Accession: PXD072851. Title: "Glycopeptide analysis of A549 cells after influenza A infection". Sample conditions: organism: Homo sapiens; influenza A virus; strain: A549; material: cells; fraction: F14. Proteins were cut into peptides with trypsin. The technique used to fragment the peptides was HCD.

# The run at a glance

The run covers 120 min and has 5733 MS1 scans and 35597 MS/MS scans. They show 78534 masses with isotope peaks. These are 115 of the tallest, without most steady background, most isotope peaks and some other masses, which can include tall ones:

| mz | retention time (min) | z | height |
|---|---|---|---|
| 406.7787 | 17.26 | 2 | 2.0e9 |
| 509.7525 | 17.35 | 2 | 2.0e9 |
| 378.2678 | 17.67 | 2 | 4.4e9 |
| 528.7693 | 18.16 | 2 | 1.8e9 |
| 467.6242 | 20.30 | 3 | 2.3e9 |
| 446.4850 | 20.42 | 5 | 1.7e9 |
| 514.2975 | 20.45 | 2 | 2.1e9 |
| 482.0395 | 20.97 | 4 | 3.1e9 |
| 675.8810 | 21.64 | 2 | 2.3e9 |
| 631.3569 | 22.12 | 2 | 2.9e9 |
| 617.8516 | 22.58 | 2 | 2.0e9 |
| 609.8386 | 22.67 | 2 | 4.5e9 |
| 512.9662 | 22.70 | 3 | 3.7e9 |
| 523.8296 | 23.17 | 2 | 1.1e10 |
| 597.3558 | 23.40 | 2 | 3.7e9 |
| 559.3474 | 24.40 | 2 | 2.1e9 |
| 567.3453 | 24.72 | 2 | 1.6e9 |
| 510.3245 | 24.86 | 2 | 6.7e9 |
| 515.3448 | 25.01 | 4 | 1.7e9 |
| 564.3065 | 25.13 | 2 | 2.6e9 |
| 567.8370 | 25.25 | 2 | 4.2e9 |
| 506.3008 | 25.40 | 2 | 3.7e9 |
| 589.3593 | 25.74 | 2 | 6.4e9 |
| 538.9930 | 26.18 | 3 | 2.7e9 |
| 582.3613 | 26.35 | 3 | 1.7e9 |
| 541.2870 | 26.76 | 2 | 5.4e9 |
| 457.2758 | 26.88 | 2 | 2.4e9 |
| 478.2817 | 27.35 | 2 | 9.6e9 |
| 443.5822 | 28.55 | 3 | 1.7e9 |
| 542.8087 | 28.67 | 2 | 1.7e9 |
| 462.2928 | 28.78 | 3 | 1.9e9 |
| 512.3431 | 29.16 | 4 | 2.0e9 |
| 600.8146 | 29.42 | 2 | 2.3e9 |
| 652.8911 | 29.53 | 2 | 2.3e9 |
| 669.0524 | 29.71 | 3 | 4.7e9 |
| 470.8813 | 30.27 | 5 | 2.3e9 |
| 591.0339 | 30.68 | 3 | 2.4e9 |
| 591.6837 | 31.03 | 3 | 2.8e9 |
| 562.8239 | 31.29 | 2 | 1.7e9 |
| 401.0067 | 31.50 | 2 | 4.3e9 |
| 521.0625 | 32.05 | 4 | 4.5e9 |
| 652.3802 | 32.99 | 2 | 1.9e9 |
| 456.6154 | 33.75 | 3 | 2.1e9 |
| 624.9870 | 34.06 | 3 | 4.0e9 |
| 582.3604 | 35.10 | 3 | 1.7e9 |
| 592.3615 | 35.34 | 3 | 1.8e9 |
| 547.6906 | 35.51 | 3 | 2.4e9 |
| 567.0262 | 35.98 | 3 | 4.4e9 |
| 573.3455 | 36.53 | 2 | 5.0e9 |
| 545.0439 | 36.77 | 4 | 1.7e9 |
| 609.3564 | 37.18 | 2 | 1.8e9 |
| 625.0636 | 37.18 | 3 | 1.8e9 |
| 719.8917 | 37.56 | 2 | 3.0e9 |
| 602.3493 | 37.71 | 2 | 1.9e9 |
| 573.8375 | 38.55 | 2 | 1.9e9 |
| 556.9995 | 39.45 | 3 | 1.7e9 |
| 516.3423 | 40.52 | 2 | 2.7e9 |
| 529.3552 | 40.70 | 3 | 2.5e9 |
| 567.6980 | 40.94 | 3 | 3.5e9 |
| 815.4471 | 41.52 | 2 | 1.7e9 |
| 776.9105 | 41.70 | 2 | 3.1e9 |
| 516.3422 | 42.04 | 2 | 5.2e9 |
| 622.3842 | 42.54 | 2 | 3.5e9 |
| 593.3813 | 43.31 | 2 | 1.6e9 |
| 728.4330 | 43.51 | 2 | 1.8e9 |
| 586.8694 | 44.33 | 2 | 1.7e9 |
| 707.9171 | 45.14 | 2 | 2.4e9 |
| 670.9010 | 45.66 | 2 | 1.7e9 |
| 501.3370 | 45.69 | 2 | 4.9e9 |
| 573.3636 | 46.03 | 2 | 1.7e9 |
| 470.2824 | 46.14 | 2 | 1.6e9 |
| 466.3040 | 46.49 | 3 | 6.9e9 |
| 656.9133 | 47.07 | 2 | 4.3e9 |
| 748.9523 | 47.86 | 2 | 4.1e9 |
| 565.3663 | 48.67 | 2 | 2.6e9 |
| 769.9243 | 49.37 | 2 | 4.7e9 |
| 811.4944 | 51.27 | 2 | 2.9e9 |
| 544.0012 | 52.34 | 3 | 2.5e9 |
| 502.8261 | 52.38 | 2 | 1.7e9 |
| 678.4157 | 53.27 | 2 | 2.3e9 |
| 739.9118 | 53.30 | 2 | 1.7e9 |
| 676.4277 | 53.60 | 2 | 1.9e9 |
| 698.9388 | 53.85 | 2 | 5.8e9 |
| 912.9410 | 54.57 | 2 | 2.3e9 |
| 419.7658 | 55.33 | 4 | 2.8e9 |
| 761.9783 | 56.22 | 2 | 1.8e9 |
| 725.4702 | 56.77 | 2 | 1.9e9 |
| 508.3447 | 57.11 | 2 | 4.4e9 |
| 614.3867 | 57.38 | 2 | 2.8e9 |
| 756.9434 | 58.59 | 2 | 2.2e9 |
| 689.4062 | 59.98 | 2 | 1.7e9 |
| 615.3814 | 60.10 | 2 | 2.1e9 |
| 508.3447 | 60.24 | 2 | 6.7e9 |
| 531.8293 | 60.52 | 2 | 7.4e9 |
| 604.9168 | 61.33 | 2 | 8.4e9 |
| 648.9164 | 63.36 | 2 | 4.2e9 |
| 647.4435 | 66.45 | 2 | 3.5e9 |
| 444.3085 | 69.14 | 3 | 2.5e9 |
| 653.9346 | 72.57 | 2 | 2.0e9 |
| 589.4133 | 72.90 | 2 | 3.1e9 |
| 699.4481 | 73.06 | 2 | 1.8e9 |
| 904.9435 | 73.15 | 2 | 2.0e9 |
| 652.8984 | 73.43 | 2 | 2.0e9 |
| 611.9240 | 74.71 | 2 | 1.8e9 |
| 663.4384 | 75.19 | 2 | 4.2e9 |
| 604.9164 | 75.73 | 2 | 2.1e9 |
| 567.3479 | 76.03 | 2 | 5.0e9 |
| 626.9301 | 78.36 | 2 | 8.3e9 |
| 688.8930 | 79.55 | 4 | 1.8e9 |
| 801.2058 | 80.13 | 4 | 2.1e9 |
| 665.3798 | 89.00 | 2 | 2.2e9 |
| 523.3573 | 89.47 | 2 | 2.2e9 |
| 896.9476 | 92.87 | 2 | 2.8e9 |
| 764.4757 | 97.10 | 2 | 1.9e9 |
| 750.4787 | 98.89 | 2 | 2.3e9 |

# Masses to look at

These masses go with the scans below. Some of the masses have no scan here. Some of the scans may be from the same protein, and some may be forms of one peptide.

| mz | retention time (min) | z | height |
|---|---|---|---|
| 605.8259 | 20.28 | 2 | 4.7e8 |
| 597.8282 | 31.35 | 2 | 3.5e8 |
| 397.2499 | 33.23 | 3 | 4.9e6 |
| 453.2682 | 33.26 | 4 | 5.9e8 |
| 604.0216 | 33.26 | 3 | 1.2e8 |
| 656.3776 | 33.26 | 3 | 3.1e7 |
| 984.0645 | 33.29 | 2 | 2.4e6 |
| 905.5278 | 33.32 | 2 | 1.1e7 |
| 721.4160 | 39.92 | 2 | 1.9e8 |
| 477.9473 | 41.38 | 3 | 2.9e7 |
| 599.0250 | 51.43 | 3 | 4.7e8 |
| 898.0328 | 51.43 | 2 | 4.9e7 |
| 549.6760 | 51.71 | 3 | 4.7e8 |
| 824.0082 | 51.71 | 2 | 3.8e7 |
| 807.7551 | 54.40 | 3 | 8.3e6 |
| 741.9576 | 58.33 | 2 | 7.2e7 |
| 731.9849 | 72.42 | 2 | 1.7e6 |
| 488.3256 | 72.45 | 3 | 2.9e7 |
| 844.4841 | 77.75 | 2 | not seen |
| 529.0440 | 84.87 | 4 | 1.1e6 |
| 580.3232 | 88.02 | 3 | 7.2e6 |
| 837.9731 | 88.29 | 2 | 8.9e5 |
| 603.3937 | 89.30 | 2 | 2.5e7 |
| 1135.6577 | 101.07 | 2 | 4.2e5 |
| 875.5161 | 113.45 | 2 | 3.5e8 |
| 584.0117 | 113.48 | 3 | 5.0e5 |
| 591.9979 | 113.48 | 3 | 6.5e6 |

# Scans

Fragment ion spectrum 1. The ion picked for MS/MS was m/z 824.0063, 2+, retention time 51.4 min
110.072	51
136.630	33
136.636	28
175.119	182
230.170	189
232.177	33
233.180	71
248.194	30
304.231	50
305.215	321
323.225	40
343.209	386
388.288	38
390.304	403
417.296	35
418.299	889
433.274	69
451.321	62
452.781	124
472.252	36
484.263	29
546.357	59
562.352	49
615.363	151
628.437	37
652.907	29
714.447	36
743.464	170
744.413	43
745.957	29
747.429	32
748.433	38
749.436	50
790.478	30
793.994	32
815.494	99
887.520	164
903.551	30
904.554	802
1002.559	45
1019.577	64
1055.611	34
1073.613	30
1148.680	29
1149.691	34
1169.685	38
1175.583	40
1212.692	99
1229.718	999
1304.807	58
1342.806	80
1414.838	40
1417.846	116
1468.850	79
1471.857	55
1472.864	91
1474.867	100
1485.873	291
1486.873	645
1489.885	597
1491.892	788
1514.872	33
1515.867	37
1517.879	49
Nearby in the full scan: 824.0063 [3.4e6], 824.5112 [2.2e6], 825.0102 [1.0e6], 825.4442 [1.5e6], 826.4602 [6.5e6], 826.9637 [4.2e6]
Assigned peaks:
ion	m/z
y8	1229.718
b1	418.299
y5	904.554
a1	390.304
y3	343.209
tag ion	305.215
y1	175.119
b4	743.464
y5-17	887.520
y8^2	615.363
y5^2	452.781
y8-17	1212.692
precursor-17^2	815.494
y6	1019.577
b6	1304.807
internal K(tmtpro)E	562.352
y6-17	1002.559
b3	628.437
y4	472.252
b6^2	652.907
Suggested sequence: (tmtpro)-LPLDK(tmtpro)EPAR
Confidence in the match: 98%
Alternatives: none
From: Plectin (PLEC, Q15149)

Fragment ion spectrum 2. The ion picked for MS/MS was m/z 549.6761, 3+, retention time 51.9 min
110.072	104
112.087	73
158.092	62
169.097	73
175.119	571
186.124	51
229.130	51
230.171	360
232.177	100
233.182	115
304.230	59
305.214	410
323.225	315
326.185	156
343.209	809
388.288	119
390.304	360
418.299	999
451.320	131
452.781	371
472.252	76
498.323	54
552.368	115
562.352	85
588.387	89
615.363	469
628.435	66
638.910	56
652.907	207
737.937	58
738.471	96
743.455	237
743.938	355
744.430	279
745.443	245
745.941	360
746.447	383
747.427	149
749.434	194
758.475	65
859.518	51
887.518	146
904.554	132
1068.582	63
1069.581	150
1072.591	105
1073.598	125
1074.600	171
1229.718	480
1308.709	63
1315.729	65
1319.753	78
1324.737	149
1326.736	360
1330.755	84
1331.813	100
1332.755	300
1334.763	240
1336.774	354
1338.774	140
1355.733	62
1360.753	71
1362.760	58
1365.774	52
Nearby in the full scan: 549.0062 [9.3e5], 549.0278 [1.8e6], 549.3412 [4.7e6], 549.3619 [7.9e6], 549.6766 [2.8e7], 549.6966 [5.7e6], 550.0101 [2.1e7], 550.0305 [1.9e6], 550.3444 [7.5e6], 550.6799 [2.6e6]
The same neutral mass as scan 1, in a different charge state. Shared peaks include that scan's b6^2, y1, y3, y4, y5, y5^2, y8 and y8^2.
Assigned peaks:
ion	m/z
b1	418.299
y3	343.209
y1	175.119
y8	1229.718
y8^2	615.363
tag ion	305.214
y5^2	452.781
a1	390.304
b6^2	652.907
y3-17	326.185
internal PLDK(tmtpro)E	887.518
y5	904.554
b5^2	588.387
internal K(tmtpro)E	562.352
y4	472.252
internal PA	169.097
immonium R-17	112.087
b3	628.435
internal PLDK(tmtpro)	758.475
y1-17	158.092
y2-17	229.130
Suggested sequence: (tmtpro)-LPLDK(tmtpro)EPAR
Confidence in the match: 99%
Alternatives: none
From: Plectin (PLEC, Q15149)

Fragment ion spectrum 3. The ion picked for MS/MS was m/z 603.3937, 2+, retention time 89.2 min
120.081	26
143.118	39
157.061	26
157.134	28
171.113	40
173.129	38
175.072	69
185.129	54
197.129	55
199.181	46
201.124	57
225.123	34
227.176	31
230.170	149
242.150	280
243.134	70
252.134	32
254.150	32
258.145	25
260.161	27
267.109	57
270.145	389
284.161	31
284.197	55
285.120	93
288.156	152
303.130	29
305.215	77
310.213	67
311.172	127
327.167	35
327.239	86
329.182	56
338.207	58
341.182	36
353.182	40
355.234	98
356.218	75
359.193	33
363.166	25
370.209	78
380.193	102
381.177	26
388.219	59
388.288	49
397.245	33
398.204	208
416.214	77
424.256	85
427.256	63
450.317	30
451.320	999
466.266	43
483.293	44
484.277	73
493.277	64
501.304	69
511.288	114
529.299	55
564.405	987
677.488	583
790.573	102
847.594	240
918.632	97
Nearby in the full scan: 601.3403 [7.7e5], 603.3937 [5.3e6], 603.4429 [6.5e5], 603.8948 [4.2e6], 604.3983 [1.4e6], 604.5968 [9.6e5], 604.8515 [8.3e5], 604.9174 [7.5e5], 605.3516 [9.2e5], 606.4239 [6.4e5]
Assigned peaks:
ion	m/z
y1	451.320
y2	564.405
y3	677.488
b3-18	270.145
internal IAG	242.150
y5	847.594
b5-18	398.204
b3	288.156
b6-18	511.288
y4	790.573
internal IAGL	355.234
y6	918.632
b5	416.214
tag ion	305.215
b2	175.072
a6	501.304
a5	388.219
internal SI	201.124
internal SIAG	329.182
internal GLL	284.197
b6	529.299
internal IA	185.129
internal LL-28	199.181
internal GL	171.113
internal GL-28	143.118
internal SI-28	173.129
b4-18	341.182
b4	359.193
internal LL	227.176
internal IA-28	157.134
a3	260.161
b2-18	157.061
Suggested sequence: SSIAGLLLK(tmtpro)
Confidence in the match: 99%
Alternatives: none
From: Plectin (PLEC, Q15149)

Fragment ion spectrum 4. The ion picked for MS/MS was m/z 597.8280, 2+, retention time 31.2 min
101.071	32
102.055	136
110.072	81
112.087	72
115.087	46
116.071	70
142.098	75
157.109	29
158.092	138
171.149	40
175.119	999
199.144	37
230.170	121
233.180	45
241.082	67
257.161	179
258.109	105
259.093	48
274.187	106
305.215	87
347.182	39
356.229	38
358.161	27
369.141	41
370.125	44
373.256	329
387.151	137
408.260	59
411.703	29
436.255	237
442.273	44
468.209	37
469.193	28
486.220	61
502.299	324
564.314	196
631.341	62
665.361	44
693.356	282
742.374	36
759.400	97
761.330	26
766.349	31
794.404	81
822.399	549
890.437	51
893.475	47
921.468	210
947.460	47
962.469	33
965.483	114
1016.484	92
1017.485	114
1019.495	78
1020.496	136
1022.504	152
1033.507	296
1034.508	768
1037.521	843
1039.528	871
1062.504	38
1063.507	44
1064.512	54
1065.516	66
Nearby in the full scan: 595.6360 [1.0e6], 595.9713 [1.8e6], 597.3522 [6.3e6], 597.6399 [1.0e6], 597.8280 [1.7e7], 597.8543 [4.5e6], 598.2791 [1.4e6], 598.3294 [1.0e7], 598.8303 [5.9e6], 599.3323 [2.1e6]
Assigned peaks:
ion	m/z
y1	175.119
b4	822.399
y3	373.256
y4	502.299
b3	693.356
b1	436.255
b5	921.468
b2	564.314
y2-17	257.161
y1-17	158.092
internal QEE	387.151
immonium E	102.055
y2	274.187
internal QE	258.109
y6	759.400
tag ion	305.215
a4	794.404
immonium R-17	112.087
internal EE-18	241.082
y5	631.341
internal QEEV	486.220
a1	408.260
internal EE	259.093
a5	893.475
a3	665.361
internal QEE-18	369.141
internal VV-28	171.149
y3-17	356.229
internal VV	199.144
y6-17	742.374
immonium Q	101.071
y1-18	157.109
internal EEV	358.161
Suggested sequence: (tmtpro)-MQEEVVR
Confidence in the match: 99%
Alternatives: none
From: Plectin (PLEC, Q15149)

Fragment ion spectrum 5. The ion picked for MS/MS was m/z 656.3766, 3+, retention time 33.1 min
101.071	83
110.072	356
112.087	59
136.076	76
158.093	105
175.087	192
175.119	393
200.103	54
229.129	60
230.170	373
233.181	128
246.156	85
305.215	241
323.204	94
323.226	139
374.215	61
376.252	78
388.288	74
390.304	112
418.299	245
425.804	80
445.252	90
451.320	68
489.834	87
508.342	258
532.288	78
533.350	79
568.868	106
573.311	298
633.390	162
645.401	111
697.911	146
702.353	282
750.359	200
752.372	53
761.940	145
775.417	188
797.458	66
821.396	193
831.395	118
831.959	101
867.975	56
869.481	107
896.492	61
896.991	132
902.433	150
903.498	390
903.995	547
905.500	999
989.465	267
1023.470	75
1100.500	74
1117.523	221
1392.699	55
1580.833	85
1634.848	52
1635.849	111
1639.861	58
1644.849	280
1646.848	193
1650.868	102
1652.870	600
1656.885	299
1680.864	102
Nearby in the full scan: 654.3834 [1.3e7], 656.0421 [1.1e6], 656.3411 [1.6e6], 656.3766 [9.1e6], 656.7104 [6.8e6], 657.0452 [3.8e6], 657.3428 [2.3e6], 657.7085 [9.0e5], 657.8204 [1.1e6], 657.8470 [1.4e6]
Assigned peaks:
ion	m/z
y1	175.119
y5	573.311
y6	702.353
y9	989.465
b1	418.299
tag ion	305.215
y10	1117.523
y11^2	775.417
b6^2	633.390
y8	902.433
b7^2	697.911
b8^2	761.940
y7	831.395
a1	390.304
b5^2	568.868
y1-17	158.093
y4	445.252
b3^2	489.834
y2	246.156
immonium Q	101.071
b2^2	425.804
b4^2	533.350
y10-17	1100.500
b9^2	797.458
y3	374.215
y2-17	229.129
immonium R-17	112.087
Suggested sequence: (tmtpro)-LK(tmtpro)QSAEEQAQAR
Confidence in the match: 99%
Alternatives: none
From: Plectin (PLEC, Q15149)

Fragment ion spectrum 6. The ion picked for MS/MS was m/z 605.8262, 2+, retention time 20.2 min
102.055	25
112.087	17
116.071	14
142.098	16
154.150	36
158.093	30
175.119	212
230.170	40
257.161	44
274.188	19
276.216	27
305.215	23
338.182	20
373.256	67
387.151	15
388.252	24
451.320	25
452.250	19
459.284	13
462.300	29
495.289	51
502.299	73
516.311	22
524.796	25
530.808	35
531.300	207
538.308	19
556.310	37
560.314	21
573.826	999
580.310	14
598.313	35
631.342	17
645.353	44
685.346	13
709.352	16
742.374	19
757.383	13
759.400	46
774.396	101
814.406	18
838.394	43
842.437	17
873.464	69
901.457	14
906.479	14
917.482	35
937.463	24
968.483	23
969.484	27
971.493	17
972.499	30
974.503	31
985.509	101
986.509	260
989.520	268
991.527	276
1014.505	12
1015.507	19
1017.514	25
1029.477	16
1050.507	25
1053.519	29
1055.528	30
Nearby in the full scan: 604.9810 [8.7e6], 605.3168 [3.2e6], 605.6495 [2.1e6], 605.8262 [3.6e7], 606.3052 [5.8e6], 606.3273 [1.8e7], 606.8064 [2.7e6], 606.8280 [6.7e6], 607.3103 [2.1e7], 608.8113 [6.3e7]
Compared with scan 4, this peptide measures about 16.00 Da heavier. Recurring here: scan 4's y1, y2, y3, y4, y5 and y6. Shifted by that mass: that scan's b1 to 452.250, b2 to 580.310, b3 to 709.352, b4 to 838.394, b5 to 937.463.
Assigned peaks:
ion	m/z
precursor-64^2	573.826
y1	175.119
b4-64	774.396
y4	502.299
b5-64	873.464
y3	373.256
y6	759.400
b3-64	645.353
y2-17	257.161
b4	838.394
y1-17	158.093
immonium E	102.055
b5	937.463
tag ion	305.215
b2-64	516.311
y6-17	742.374
y2	274.188
b1	452.250
immonium R-17	112.087
y5	631.342
b3	709.352
b2	580.310
Suggested sequence: (tmtpro)-M(ox)QEEVVR
Confidence in the match: 99%
Alternatives: none
From: Plectin (PLEC, Q15149)

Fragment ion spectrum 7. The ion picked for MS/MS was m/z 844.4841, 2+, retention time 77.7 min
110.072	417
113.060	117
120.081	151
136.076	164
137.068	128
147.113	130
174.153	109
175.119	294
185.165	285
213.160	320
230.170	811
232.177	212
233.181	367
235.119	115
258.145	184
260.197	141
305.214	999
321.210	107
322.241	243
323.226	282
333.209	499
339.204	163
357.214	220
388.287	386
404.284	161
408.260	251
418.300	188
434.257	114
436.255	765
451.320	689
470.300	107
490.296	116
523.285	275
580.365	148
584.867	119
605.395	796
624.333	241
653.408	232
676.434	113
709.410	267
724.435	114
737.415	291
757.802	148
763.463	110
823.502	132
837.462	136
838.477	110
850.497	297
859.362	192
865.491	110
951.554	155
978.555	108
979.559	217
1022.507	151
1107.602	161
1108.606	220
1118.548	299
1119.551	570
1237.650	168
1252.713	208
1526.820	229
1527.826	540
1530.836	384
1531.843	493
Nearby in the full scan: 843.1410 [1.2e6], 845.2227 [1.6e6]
Assigned peaks:
ion	m/z
tag ion	305.214
y1	451.320
b4	850.497
b3	737.415
y3	709.410
b6	1108.606
b5	979.559
b7	1237.650
immonium F	120.081
y2	580.365
b1	434.257
Suggested sequence: (tmtpro)-ERFIEQ(deam)EK(tmtpro)
Confidence in the match: 50%
Alternatives: (tmtpro)-ERFIEQEK(tmtpro) via the M+1 peak 10%
A deamidated peptide is hard to tell from a heavier isotope of the unmodified one.
From: Plectin (PLEC, Q15149), if the peptide is right

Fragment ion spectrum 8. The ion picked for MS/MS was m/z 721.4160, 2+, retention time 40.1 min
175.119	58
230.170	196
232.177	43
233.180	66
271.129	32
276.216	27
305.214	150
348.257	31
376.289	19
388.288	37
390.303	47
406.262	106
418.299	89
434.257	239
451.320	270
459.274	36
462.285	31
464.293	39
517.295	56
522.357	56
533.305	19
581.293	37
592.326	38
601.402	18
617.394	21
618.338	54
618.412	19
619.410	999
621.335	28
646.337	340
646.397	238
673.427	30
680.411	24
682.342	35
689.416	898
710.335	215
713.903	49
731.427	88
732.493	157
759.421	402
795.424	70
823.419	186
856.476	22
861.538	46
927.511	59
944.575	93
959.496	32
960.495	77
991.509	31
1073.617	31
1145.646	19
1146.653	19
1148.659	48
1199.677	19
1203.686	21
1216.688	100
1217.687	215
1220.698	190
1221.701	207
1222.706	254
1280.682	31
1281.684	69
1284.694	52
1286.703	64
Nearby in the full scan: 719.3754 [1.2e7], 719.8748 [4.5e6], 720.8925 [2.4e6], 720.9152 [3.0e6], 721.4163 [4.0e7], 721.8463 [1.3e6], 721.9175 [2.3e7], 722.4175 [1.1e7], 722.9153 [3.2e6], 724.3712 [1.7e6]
Assigned peaks:
ion	m/z
y3	619.410
precursor-64^2	689.416
b4-64	759.421
b3-64	646.337
y1	451.320
b1	434.257
b3	710.335
b4	823.419
y4	732.493
tag ion	305.214
a1	406.262
y6-64	944.575
a4	795.424
b6-64	927.511
y2	522.357
b2-64	517.295
y5	861.538
b2	581.293
a3	682.342
b6	991.509
b5-64	856.476
y3-18	601.402
Suggested sequence: (tmtpro)-EM(ox)ELPAK(tmtpro)
Confidence in the match: 99%
Alternatives: none
From: Plectin (PLEC, Q15149)

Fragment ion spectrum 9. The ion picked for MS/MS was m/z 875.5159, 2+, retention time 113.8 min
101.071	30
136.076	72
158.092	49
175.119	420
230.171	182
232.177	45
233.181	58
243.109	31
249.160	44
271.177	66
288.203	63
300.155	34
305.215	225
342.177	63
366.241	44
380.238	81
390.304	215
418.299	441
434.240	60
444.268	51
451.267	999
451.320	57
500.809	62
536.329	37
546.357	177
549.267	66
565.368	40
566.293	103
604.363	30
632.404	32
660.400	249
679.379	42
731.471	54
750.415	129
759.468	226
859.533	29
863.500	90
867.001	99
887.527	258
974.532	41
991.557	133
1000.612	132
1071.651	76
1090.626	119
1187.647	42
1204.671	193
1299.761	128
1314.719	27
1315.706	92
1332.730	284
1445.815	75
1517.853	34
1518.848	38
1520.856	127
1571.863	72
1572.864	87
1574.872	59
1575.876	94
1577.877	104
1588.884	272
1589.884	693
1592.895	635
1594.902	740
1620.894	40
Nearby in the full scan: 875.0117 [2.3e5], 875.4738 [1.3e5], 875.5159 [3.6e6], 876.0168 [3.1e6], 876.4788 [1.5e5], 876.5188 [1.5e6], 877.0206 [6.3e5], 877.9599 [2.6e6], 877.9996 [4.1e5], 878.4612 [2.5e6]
Assigned peaks:
ion	m/z
y3	451.267
b1	418.299
y1	175.119
y11	1332.730
b5	887.527
b3	660.400
b4	759.468
tag ion	305.215
a1	390.304
y10	1204.671
b2	546.357
y8	991.557
b6	1000.612
y6	750.415
b9	1299.761
y9	1090.626
y4	566.293
precursor-17^2	867.001
y11-17	1315.706
y7	863.500
b7	1071.651
immonium Y	136.076
y2-17	271.177
y4-17	549.267
internal QNV	342.177
y2	288.203
y3-17	434.240
a4	731.471
y1-17	158.092
y5	679.379
y10-17	1187.647
y8-17	974.532
internal ALD	300.155
a3	632.404
internal QN	243.109
immonium Q	101.071
a5	859.533
y11-18	1314.719
Suggested sequence: (tmtpro)-LQNVQIALDYLR
Confidence in the match: 99%
Alternatives: none
From: Plectin (PLEC, Q15149)

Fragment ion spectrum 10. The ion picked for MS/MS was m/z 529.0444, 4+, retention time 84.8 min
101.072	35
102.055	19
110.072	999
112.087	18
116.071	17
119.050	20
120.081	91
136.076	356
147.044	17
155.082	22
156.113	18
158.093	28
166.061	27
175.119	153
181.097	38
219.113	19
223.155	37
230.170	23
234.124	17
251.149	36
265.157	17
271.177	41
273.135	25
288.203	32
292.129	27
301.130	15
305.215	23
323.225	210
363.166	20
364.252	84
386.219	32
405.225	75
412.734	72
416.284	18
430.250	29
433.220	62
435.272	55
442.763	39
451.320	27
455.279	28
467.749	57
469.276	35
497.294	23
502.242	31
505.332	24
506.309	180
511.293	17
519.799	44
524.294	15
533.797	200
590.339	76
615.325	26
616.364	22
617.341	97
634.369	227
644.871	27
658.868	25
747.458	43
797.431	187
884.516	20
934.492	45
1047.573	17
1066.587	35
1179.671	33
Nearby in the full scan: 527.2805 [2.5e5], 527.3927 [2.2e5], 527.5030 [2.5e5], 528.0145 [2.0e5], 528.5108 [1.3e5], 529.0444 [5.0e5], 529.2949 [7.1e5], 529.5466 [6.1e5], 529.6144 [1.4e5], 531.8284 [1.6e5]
Assigned peaks:
ion	m/z
immonium H	110.072
immonium Y	136.076
y5	634.369
b7^2	533.797
y6	797.431
y4	506.309
y1	175.119
y5-17	617.341
immonium F	120.081
b8^2	590.339
b5^2	412.734
y7^2	467.749
y3	435.272
y7	934.492
y2-17	271.177
internal LH-28	223.155
internal LH	251.149
immonium Q	101.072
b7	1066.587
b6^2	469.276
b8	1179.671
y2	288.203
y1-17	158.093
internal YQ	292.129
b9^2	658.868
internal HY-28	273.135
tag ion	305.215
internal YQA	363.166
immonium E	102.055
internal AF	219.113
immonium R-17	112.087
y8	1047.573
internal HY	301.130
y8^2	524.294
Suggested sequence: (tmtpro)-Q(-nh3)ALHSLELHYQAFLR
Confidence in the match: 70%
Alternatives: none
From: Plectin (PLEC, Q15149), if the peptide is right

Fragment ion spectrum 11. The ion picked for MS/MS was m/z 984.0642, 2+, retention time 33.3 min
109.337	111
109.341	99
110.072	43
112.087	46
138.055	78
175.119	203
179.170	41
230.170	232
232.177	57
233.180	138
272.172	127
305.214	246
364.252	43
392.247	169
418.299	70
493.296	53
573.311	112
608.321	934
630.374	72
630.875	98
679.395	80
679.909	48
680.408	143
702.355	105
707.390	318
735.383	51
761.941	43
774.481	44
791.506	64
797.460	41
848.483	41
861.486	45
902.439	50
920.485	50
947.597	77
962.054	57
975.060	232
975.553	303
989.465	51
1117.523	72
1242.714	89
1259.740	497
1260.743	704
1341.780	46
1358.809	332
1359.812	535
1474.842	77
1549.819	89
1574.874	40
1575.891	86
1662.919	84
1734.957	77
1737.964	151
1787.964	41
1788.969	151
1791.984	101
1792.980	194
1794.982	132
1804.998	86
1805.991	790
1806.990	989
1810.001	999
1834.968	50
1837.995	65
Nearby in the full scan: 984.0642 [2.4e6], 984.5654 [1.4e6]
The same neutral mass as scan 5, at another charge and at about the same time. Shared peaks include that scan's b8^2, b9^2, y1, y5, y6, y8, y9 and y10.
Assigned peaks:
ion	m/z
precursor-17^2	975.553
tag ion	305.214
precursor-18^2	975.060
y1	175.119
y5	573.311
y6	702.355
y11	1549.819
b9-18	1575.891
y10	1117.523
b1	418.299
y9	989.465
y8	902.439
immonium R-17	112.087
b10^2	861.486
b8^2	761.941
b9^2	797.460
Suggested sequence: (tmtpro)-LK(tmtpro)QSAEEQAQAR
Confidence in the match: 99%
Alternatives: none
From: Plectin (PLEC, Q15149)
Further peaks fit a co-eluting peptide: (tmtpro)-STDVPNTGVSK(tmtpro)PR (2+), giving y2 272.172, b2 493.296, b3 608.321, b4 707.390, y4 791.506, y6 947.597, y9 1259.740, y10 1358.809, y12 1574.874

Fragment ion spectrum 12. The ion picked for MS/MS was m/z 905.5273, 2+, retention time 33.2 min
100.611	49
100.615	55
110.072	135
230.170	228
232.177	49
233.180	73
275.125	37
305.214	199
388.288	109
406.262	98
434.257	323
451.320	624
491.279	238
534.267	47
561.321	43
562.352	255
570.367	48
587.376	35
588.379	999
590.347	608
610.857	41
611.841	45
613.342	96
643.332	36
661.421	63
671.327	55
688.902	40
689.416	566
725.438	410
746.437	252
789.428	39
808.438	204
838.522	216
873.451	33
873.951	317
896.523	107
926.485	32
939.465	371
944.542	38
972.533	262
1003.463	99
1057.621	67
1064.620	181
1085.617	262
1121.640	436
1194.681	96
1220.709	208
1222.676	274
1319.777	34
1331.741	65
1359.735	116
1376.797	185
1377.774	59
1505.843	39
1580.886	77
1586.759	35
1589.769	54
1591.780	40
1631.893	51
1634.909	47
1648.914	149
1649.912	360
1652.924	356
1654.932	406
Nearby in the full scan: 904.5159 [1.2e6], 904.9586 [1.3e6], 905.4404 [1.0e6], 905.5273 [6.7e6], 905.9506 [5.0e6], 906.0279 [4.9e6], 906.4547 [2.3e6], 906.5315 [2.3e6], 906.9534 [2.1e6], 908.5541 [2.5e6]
Assigned peaks:
ion	m/z
y2	588.379
y1	451.320
b3	590.347
b4	689.416
y7	1121.640
y3	725.438
b1	434.257
b9	1222.676
b7	972.533
b8	1085.617
a3	562.352
b5	746.437
b2	491.279
y4	838.522
y8	1220.709
tag ion	305.214
y10	1376.797
y6	1064.620
immonium H	110.072
b10	1359.735
precursor-18^2	896.523
a1	406.262
a9	1194.681
a8	1057.621
a10	1331.741
a4	661.421
y2-18	570.367
b9^2	611.841
y7^2	561.321
y8^2	610.857
y10^2	688.902
a7	944.542
internal HH	275.125
y9	1319.777
Suggested sequence: (tmtpro)-EGVVGPELHHK(tmtpro)
Confidence in the match: 99%
Alternatives: none
From: Plectin (PLEC, Q15149)

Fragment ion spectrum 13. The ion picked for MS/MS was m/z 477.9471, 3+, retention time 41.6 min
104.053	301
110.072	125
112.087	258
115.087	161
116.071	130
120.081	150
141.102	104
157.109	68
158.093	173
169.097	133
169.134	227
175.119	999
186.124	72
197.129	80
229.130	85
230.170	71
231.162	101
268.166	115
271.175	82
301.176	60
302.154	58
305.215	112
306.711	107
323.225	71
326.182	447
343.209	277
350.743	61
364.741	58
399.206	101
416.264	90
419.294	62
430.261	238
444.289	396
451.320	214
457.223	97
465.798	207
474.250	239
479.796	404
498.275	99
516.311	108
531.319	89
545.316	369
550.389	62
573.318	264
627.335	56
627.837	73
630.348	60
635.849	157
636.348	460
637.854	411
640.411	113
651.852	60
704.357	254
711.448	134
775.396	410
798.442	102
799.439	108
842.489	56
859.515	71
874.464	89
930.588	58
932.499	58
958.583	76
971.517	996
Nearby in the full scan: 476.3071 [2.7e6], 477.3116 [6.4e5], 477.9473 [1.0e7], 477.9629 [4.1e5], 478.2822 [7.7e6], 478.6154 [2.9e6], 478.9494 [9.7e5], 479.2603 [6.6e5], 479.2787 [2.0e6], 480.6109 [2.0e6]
Assigned peaks:
ion	m/z
y1	175.119
y9	971.517
y3-17	326.182
y7	775.396
b6^2	479.796
b7^2	545.316
immonium M	104.053
y3	343.209
y5	573.318
immonium R-17	112.087
y6	704.357
y4	474.250
b5^2	430.261
internal PV-28	169.134
y1-17	158.093
b4-17	711.448
internal PA	169.097
internal PVA	268.166
b3-17	640.411
tag ion	305.215
internal PA-28	141.102
b1^2	231.162
internal PVAM	399.206
internal PVAMV	498.275
y4-17	457.223
y8	874.464
y2-17	229.130
b2-17^2	271.175
internal PV	197.129
b6	958.583
b5	859.515
y1-18	157.109
internal VAM	302.154
a6	930.588
b4^2	364.741
b5-17	842.489
Suggested sequence: (tmtpro)-RPVAMVMPAR
Confidence in the match: 99%
Alternatives: none
From: Plectin (PLEC, Q15149)

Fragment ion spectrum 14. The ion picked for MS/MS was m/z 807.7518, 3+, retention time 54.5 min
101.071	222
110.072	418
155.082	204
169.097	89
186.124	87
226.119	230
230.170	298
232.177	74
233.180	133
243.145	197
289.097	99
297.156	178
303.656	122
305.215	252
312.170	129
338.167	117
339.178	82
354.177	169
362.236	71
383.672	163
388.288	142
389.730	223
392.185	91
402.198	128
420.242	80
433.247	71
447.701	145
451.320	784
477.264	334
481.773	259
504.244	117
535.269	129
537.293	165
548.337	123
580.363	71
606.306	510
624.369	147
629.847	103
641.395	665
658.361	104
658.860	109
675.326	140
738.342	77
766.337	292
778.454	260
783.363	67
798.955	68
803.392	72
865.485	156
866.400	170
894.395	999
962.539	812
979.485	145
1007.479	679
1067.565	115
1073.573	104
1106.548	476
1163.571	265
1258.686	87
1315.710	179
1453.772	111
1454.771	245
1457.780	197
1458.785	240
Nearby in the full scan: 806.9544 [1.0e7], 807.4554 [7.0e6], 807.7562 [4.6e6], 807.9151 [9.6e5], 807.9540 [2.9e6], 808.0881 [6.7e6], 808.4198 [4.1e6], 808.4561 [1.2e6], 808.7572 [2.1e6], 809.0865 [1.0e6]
Assigned peaks:
ion	m/z
b5	894.395
y5	962.539
y1	451.320
b6	1007.479
y2	641.395
b3	606.306
b7	1106.548
immonium H	110.072
b2	477.264
b4	766.337
b8	1163.571
y3	778.454
y5^2	481.773
tag ion	305.215
internal QP	226.119
y3^2	389.730
immonium Q	101.071
internal GP	155.082
y9	1315.710
internal PAQ	297.156
a5	866.400
internal GPAQ	354.177
y6-17^2	537.293
y4	865.485
y2-17	624.369
a6	979.485
y9^2 M+1	658.860
y9^2	658.361
y6-17	1073.573
y8^2	629.847
internal C(cam)Q	289.097
internal PA	169.097
y8	1258.686
a4	738.342
y4^2	433.247
b1	362.236
Suggested sequence: (tmtpro)-GDEC(cam)QLVGPAQPSHW(kyn)K(tmtpro)
Confidence in the match: 90%
Alternatives: none
From: Plectin (PLEC, Q15149)

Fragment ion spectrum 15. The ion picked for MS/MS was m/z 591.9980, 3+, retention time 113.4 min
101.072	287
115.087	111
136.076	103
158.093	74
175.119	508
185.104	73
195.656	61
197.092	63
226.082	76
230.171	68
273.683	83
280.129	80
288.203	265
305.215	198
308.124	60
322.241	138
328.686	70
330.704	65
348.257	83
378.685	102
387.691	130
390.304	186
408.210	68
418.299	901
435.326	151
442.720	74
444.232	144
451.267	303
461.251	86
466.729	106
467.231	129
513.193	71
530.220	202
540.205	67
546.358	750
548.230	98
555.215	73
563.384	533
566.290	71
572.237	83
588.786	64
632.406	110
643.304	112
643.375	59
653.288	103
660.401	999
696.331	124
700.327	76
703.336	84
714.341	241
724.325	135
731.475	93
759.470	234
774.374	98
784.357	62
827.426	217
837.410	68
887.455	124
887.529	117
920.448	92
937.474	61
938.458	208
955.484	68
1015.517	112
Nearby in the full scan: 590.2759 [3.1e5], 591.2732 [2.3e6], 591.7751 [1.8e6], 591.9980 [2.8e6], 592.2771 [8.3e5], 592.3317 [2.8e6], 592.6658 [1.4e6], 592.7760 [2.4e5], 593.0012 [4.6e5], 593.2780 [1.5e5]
Relative to scan 9, the neutral mass is about 23.95 Da heavier. The peaks in common include that scan's b1, b2, b3, b4, b5, y1, y2 and y3. Moved by the same mass: that scan's y5 to 703.336, y6 to 774.374, y7 to 887.455, y8 to 1015.517.
Assigned peaks:
ion	m/z
b3	660.401
b1	418.299
b2	546.358
y1	175.119
y3	451.267
immonium Q	101.072
y2	288.203
b4	759.470
tag ion	305.215
a1	390.304
y7^2	444.232
y6^2	387.691
y7	887.455
b5	887.529
y8	1015.517
a3	632.406
immonium Y	136.076
y6-18^2	378.685
y6	774.374
a4	731.475
y5	703.336
y4-18	572.237
y1-17	158.093
b3-17	643.375
Suggested sequence: (tmtpro)-LQNVQIALDYLR + an aluminium ion in place of three protons (+23.958 Da) (site open)
Confidence in the match: 90%
Alternatives: none
From: Plectin (PLEC, Q15149)

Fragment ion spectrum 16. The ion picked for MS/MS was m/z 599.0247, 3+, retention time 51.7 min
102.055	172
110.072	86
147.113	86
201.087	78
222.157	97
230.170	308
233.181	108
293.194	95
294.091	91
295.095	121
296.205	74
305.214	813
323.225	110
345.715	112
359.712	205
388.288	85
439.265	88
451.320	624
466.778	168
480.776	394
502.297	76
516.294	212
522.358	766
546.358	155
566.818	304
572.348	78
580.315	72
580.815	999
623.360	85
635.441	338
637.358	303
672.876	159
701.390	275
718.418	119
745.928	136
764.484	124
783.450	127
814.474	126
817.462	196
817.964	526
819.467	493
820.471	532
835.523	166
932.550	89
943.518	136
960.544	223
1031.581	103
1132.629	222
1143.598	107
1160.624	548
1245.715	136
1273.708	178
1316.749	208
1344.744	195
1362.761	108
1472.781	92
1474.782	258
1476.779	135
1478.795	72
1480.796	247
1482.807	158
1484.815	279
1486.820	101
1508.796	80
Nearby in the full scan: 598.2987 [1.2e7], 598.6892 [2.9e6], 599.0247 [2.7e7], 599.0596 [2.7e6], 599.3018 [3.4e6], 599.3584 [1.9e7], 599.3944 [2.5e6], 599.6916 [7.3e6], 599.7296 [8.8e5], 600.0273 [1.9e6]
Assigned peaks:
ion	m/z
b7^2	580.815
tag ion	305.214
y2	522.358
y1	451.320
b7	1160.624
b5^2	480.776
y3	635.441
b8^2	637.358
b3-17	701.390
b5	960.544
a7	1132.629
b6^2	516.294
y9-18	1316.749
b3^2	359.712
b9	1344.744
b8	1273.708
immonium E	102.055
y5	835.523
b9^2	672.876
a8	1245.715
b5-17	943.518
b4-17	814.474
y4	764.484
b3	718.418
b7-17	1143.598
b6	1031.581
a5	932.550
internal EA	201.087
b2-17	572.348
Suggested sequence: (tmtpro)-RQELEAELAK(tmtpro)
Confidence in the match: 99%
Alternatives: none
From: Plectin (PLEC, Q15149)

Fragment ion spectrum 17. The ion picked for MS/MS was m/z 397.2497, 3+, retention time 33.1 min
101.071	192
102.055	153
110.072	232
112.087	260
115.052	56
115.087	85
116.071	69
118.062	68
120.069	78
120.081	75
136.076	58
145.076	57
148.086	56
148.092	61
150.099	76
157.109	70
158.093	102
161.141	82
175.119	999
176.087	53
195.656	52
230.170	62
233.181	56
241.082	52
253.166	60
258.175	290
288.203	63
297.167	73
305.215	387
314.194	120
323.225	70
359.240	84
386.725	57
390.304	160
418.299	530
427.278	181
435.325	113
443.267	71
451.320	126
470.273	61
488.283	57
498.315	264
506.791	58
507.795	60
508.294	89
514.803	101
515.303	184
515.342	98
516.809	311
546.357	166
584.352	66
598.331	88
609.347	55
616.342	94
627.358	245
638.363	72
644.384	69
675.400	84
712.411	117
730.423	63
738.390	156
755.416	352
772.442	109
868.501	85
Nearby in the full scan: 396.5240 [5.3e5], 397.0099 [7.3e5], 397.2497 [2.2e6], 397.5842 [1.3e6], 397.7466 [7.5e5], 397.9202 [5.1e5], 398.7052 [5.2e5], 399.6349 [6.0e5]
Assigned peaks:
ion	m/z
y1	175.119
b1	418.299
tag ion	305.215
y6-17	755.416
y4^2	258.175
y4-17	498.315
immonium R-17	112.087
y5-17	627.358
immonium Q	101.071
y3-17	427.278
b2	546.357
a1	390.304
immonium E	102.055
y2-17	314.194
y6	772.442
y1-17	158.093
y4	515.342
b3	675.400
y1-18	157.109
y5	644.384
internal EALR	470.273
y6^2	386.725
Suggested sequence: (tmtpro)-LQEALRR
Confidence in the match: 80%
Alternatives: (tmtpro)-LQEAIRR 5%
I/L variants: identical fragment masses.
From: Plectin (PLEC, Q15149) (or a close relative)

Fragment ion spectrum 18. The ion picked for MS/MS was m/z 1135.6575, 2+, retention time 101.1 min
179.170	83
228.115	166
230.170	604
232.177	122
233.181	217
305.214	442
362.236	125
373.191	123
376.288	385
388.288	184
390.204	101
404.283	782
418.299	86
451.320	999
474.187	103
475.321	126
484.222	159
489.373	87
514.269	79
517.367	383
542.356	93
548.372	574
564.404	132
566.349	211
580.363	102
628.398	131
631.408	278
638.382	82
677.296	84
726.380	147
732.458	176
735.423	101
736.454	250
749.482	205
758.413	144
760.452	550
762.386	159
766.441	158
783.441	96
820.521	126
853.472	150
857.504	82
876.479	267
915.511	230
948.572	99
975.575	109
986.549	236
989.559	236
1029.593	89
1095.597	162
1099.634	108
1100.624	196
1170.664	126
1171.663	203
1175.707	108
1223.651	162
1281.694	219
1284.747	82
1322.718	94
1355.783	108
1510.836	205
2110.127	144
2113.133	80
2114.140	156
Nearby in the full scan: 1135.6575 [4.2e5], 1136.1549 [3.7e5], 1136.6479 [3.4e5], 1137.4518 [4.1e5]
Assigned peaks:
ion	m/z
y1	451.320
tag ion	305.214
y4	749.482
y4-17	732.458
b7	1095.597
b9	1223.651
b4	766.441
b5	853.472
y2	564.404
y5	820.521
b2	475.321
b1	362.236
y9	1175.707
y6	948.572
b10	1322.718
b3	638.382
Suggested sequence: (tmtpro)-GIYQSLEGAVQAGQLK(tmtpro)
Confidence in the match: 99%
Alternatives: none
From: Plectin (PLEC, Q15149)

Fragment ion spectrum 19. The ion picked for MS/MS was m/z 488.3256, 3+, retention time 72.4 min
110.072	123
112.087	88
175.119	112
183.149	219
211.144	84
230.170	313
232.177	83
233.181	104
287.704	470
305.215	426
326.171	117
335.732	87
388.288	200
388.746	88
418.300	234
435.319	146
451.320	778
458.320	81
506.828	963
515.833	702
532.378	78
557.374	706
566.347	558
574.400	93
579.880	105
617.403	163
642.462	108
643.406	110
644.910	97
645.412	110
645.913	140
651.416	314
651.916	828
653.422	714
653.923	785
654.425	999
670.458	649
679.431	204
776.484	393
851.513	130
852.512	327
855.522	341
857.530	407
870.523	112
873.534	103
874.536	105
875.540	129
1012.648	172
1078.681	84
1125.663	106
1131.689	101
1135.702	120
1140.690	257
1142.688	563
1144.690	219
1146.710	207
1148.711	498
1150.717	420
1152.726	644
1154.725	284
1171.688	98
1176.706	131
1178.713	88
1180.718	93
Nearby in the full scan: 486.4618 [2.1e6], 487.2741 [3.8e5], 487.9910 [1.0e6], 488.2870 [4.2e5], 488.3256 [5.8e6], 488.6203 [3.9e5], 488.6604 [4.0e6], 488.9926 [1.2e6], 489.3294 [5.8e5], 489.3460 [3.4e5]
Assigned peaks:
ion	m/z
b6^2	506.828
y1	451.320
b2-17	557.374
b3-17	670.458
y2	566.347
b2^2	287.704
tag ion	305.215
y4	776.484
b1	418.300
y3	679.431
b6	1012.648
internal PLD	326.171
b2	574.400
y4^2	388.746
immonium R-17	112.087
b3-17^2	335.732
Suggested sequence: (tmtpro)-LRLPLDK(tmtpro)
Confidence in the match: 99%
Alternatives: none
From: Plectin (PLEC, Q15149)

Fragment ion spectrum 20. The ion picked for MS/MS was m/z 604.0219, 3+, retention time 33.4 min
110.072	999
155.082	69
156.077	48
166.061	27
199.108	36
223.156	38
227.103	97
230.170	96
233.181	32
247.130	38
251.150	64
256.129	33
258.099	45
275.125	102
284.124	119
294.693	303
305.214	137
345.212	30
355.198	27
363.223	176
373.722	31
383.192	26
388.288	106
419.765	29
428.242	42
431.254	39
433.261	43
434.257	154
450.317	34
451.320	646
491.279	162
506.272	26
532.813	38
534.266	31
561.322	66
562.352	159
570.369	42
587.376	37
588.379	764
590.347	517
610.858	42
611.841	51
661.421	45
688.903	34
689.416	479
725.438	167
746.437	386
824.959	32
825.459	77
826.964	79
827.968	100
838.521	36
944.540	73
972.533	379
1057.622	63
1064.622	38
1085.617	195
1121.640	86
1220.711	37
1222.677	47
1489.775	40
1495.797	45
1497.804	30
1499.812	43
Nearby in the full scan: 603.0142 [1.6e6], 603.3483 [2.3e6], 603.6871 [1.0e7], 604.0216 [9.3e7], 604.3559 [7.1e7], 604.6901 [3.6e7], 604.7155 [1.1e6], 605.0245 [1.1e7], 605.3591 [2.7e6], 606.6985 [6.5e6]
Same neutral mass as scan 12, at another charge and at about the same time. Shared peaks include scan 12's y3, y4, y6, y7, y7^2, y8, y8^2 and y10^2.
Assigned peaks:
ion	m/z
immonium H	110.072
y2	588.379
y1	451.320
b3	590.347
b4	689.416
b5	746.437
b7	972.533
y2^2	294.693
b8	1085.617
y3^2	363.223
y3	725.438
b2	491.279
a3	562.352
b1	434.257
tag ion	305.214
internal GPE	284.124
internal HH	275.125
internal PE	227.103
y7	1121.640
a7	944.540
internal GP	155.082
y7^2	561.322
internal LH	251.150
a8	1057.622
b9^2	611.841
b9	1222.677
a4	661.421
y2-18	570.369
y8^2	610.858
y6	1064.622
internal HH-28	247.130
y6^2	532.813
internal LH-28	223.156
y8	1220.711
y4	838.521
internal PE-28	199.108
y10^2	688.903
y4^2	419.765
internal VGPE	383.192
Suggested sequence: (tmtpro)-EGVVGPELHHK(tmtpro)
Confidence in the match: 99%
Alternatives: none
From: Plectin (PLEC, Q15149)

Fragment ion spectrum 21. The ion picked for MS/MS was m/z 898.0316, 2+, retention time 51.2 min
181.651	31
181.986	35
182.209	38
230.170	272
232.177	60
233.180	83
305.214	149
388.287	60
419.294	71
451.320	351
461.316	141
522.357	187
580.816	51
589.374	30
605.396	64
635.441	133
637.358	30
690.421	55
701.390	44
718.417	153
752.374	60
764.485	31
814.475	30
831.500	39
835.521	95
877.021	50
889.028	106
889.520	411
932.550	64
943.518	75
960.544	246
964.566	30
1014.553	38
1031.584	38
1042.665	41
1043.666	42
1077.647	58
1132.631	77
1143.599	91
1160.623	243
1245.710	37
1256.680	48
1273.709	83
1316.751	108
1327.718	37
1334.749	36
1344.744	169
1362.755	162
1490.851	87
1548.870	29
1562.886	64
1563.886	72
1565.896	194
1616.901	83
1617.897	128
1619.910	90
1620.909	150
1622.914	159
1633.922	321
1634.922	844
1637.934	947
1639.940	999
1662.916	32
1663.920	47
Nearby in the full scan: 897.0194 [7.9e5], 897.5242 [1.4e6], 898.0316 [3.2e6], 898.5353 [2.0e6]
The same neutral mass as scan 16, at another charge and at about the same time. Shared peaks include that scan's b8, b8^2, b9, y1, y2, y3, y4 and y5.
Assigned peaks:
ion	m/z
precursor-17^2	889.520
y1	451.320
b5	960.544
b7	1160.623
y2	522.357
b9	1344.744
b3	718.417
tag ion	305.214
b1	461.316
y3	635.441
a9	1316.751
precursor-18^2	889.028
y5	835.521
b7-17	1143.599
b8	1273.709
a7	1132.631
b5-17	943.518
a5	932.550
y7	1077.647
a3	690.421
b7^2	580.816
b8-17	1256.680
b3-17	701.390
b4	831.500
b6	1031.584
b6-17	1014.553
a8	1245.710
b9-17	1327.718
y9	1334.749
y4	764.485
b4-17	814.475
b8^2	637.358
b2	589.374
y6	964.566
Suggested sequence: (tmtpro)-RQELEAELAK(tmtpro)
Confidence in the match: 99%
Alternatives: none
From: Plectin (PLEC, Q15149)

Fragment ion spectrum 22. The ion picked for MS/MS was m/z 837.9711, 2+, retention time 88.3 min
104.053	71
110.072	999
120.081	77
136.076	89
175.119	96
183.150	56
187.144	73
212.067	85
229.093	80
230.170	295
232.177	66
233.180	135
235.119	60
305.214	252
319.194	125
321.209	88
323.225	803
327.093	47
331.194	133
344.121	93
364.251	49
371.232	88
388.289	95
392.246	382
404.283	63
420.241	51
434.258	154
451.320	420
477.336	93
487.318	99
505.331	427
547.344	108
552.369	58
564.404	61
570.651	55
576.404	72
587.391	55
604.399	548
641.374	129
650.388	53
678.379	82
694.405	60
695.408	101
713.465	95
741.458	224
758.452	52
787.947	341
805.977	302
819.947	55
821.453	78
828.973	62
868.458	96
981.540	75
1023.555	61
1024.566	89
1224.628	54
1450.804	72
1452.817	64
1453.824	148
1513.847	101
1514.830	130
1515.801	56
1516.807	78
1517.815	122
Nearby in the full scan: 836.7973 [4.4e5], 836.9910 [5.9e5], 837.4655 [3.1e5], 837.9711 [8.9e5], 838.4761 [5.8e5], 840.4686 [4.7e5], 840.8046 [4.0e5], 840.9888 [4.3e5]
Assigned peaks:
ion	m/z
y1	451.320
tag ion	305.214
b1	434.258
b2	547.344
b4	868.458
b3	678.379
b5	981.540
immonium M	104.053
precursor-18^2	828.973
y3	694.405
b7	1224.628
a3	650.388
Suggested sequence: (tmtpro)-ELMW(kyn)LNEK(tmtpro)
Confidence in the match: 40%
Alternatives: none
From: Plectin (PLEC, Q15149), if the peptide is right

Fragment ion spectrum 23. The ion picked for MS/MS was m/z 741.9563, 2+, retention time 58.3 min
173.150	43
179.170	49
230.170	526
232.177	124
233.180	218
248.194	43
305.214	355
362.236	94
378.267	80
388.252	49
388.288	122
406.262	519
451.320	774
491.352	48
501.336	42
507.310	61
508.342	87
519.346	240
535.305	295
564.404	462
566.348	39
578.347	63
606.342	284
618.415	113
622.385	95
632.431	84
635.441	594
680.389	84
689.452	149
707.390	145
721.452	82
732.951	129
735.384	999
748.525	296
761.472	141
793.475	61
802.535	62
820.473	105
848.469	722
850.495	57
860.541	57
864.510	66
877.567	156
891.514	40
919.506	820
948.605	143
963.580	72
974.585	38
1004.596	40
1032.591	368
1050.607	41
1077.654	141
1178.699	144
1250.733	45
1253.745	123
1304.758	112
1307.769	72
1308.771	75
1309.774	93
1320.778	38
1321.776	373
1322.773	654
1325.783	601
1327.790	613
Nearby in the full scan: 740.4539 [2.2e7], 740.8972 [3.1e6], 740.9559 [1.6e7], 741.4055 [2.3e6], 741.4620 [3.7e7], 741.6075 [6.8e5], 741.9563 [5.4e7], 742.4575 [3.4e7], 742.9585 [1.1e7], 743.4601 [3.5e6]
Assigned peaks:
ion	m/z
b4	735.384
b6	919.506
y1	451.320
b5	848.469
y3	635.441
b1	406.262
y2	564.404
b7	1032.591
tag ion	305.214
y4	748.525
b2	535.305
b3	606.342
y5	877.567
a4	707.390
y6	948.605
y7	1077.654
precursor-18^2	732.951
y3-17	618.415
a5	820.473
a1	378.267
a3	578.347
a2	507.310
y5-17	860.541
a7	1004.596
a6	891.514
Suggested sequence: (tmtpro)-TEAEIALK(tmtpro)
Confidence in the match: 99%
Alternatives: none
From: Plectin (PLEC, Q15149)

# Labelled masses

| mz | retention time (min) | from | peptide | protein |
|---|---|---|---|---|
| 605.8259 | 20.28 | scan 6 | (tmtpro)-M(ox)QEEVVR | PLEC |
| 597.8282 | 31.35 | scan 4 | (tmtpro)-MQEEVVR | PLEC |
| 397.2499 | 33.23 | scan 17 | (tmtpro)-LQEALRR (I or L uncertain) | PLEC (or a close relative) |
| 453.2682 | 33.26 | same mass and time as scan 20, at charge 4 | (tmtpro)-EGVVGPELHHK(tmtpro) | PLEC |
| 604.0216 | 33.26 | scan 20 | (tmtpro)-EGVVGPELHHK(tmtpro) | PLEC |
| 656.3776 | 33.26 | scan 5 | (tmtpro)-LK(tmtpro)QSAEEQAQAR | PLEC |
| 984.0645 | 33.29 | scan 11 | (tmtpro)-LK(tmtpro)QSAEEQAQAR | PLEC |
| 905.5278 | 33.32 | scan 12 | (tmtpro)-EGVVGPELHHK(tmtpro) | PLEC |
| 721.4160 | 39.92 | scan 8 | (tmtpro)-EM(ox)ELPAK(tmtpro) | PLEC |
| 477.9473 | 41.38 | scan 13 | (tmtpro)-RPVAMVMPAR | PLEC |
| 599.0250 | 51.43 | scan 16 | (tmtpro)-RQELEAELAK(tmtpro) | PLEC |
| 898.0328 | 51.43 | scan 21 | (tmtpro)-RQELEAELAK(tmtpro) | PLEC |
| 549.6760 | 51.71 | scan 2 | (tmtpro)-LPLDK(tmtpro)EPAR | PLEC |
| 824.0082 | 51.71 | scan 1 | (tmtpro)-LPLDK(tmtpro)EPAR | PLEC |
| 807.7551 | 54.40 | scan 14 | (tmtpro)-GDEC(cam)QLVGPAQPSHW(kyn)K(tmtpro) | PLEC |
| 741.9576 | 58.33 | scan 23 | (tmtpro)-TEAEIALK(tmtpro) | PLEC |
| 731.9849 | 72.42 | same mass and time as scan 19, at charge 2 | (tmtpro)-LRLPLDK(tmtpro) | PLEC |
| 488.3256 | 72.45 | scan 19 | (tmtpro)-LRLPLDK(tmtpro) | PLEC |
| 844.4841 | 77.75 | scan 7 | (tmtpro)-ERFIEQ(deam)EK(tmtpro) (uncertain) | PLEC, if the peptide is right |
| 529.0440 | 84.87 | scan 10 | (tmtpro)-Q(-nh3)ALHSLELHYQAFLR (uncertain) | PLEC, if the peptide is right |
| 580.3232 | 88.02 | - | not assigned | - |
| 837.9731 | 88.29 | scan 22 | (tmtpro)-ELMW(kyn)LNEK(tmtpro) (only a guess) | PLEC, if the peptide is right |
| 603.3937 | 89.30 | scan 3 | SSIAGLLLK(tmtpro) | PLEC |
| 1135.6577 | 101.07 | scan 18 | (tmtpro)-GIYQSLEGAVQAGQLK(tmtpro) | PLEC |
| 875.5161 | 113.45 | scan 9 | (tmtpro)-LQNVQIALDYLR | PLEC |
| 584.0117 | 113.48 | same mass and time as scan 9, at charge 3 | (tmtpro)-LQNVQIALDYLR | PLEC |
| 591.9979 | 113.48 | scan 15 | (tmtpro)-LQNVQIALDYLR with an aluminium ion in place of three protons (+23.958 Da) (unlocalised) | PLEC |

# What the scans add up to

- Scans 1, 2, 3, 4, 5, 6, 8, 9, 11, 12, 13, 14, 15, 16, 17, 18, 19, 20, 21 and 23: 14 peptides of Plectin (PLEC, Q15149). These scans cover residues 102-111, 237-248, 463-469, 478-493, 878-884, 962-977, 1144-1154, 1534-1540, 1887-1896, 1987-1994, 2254-2265, 2833-2841 and 2893-2903 of its 4684 residues. 1 of the peptides could also come from a close relative. Scans 7, 10 and 22 may belong here too.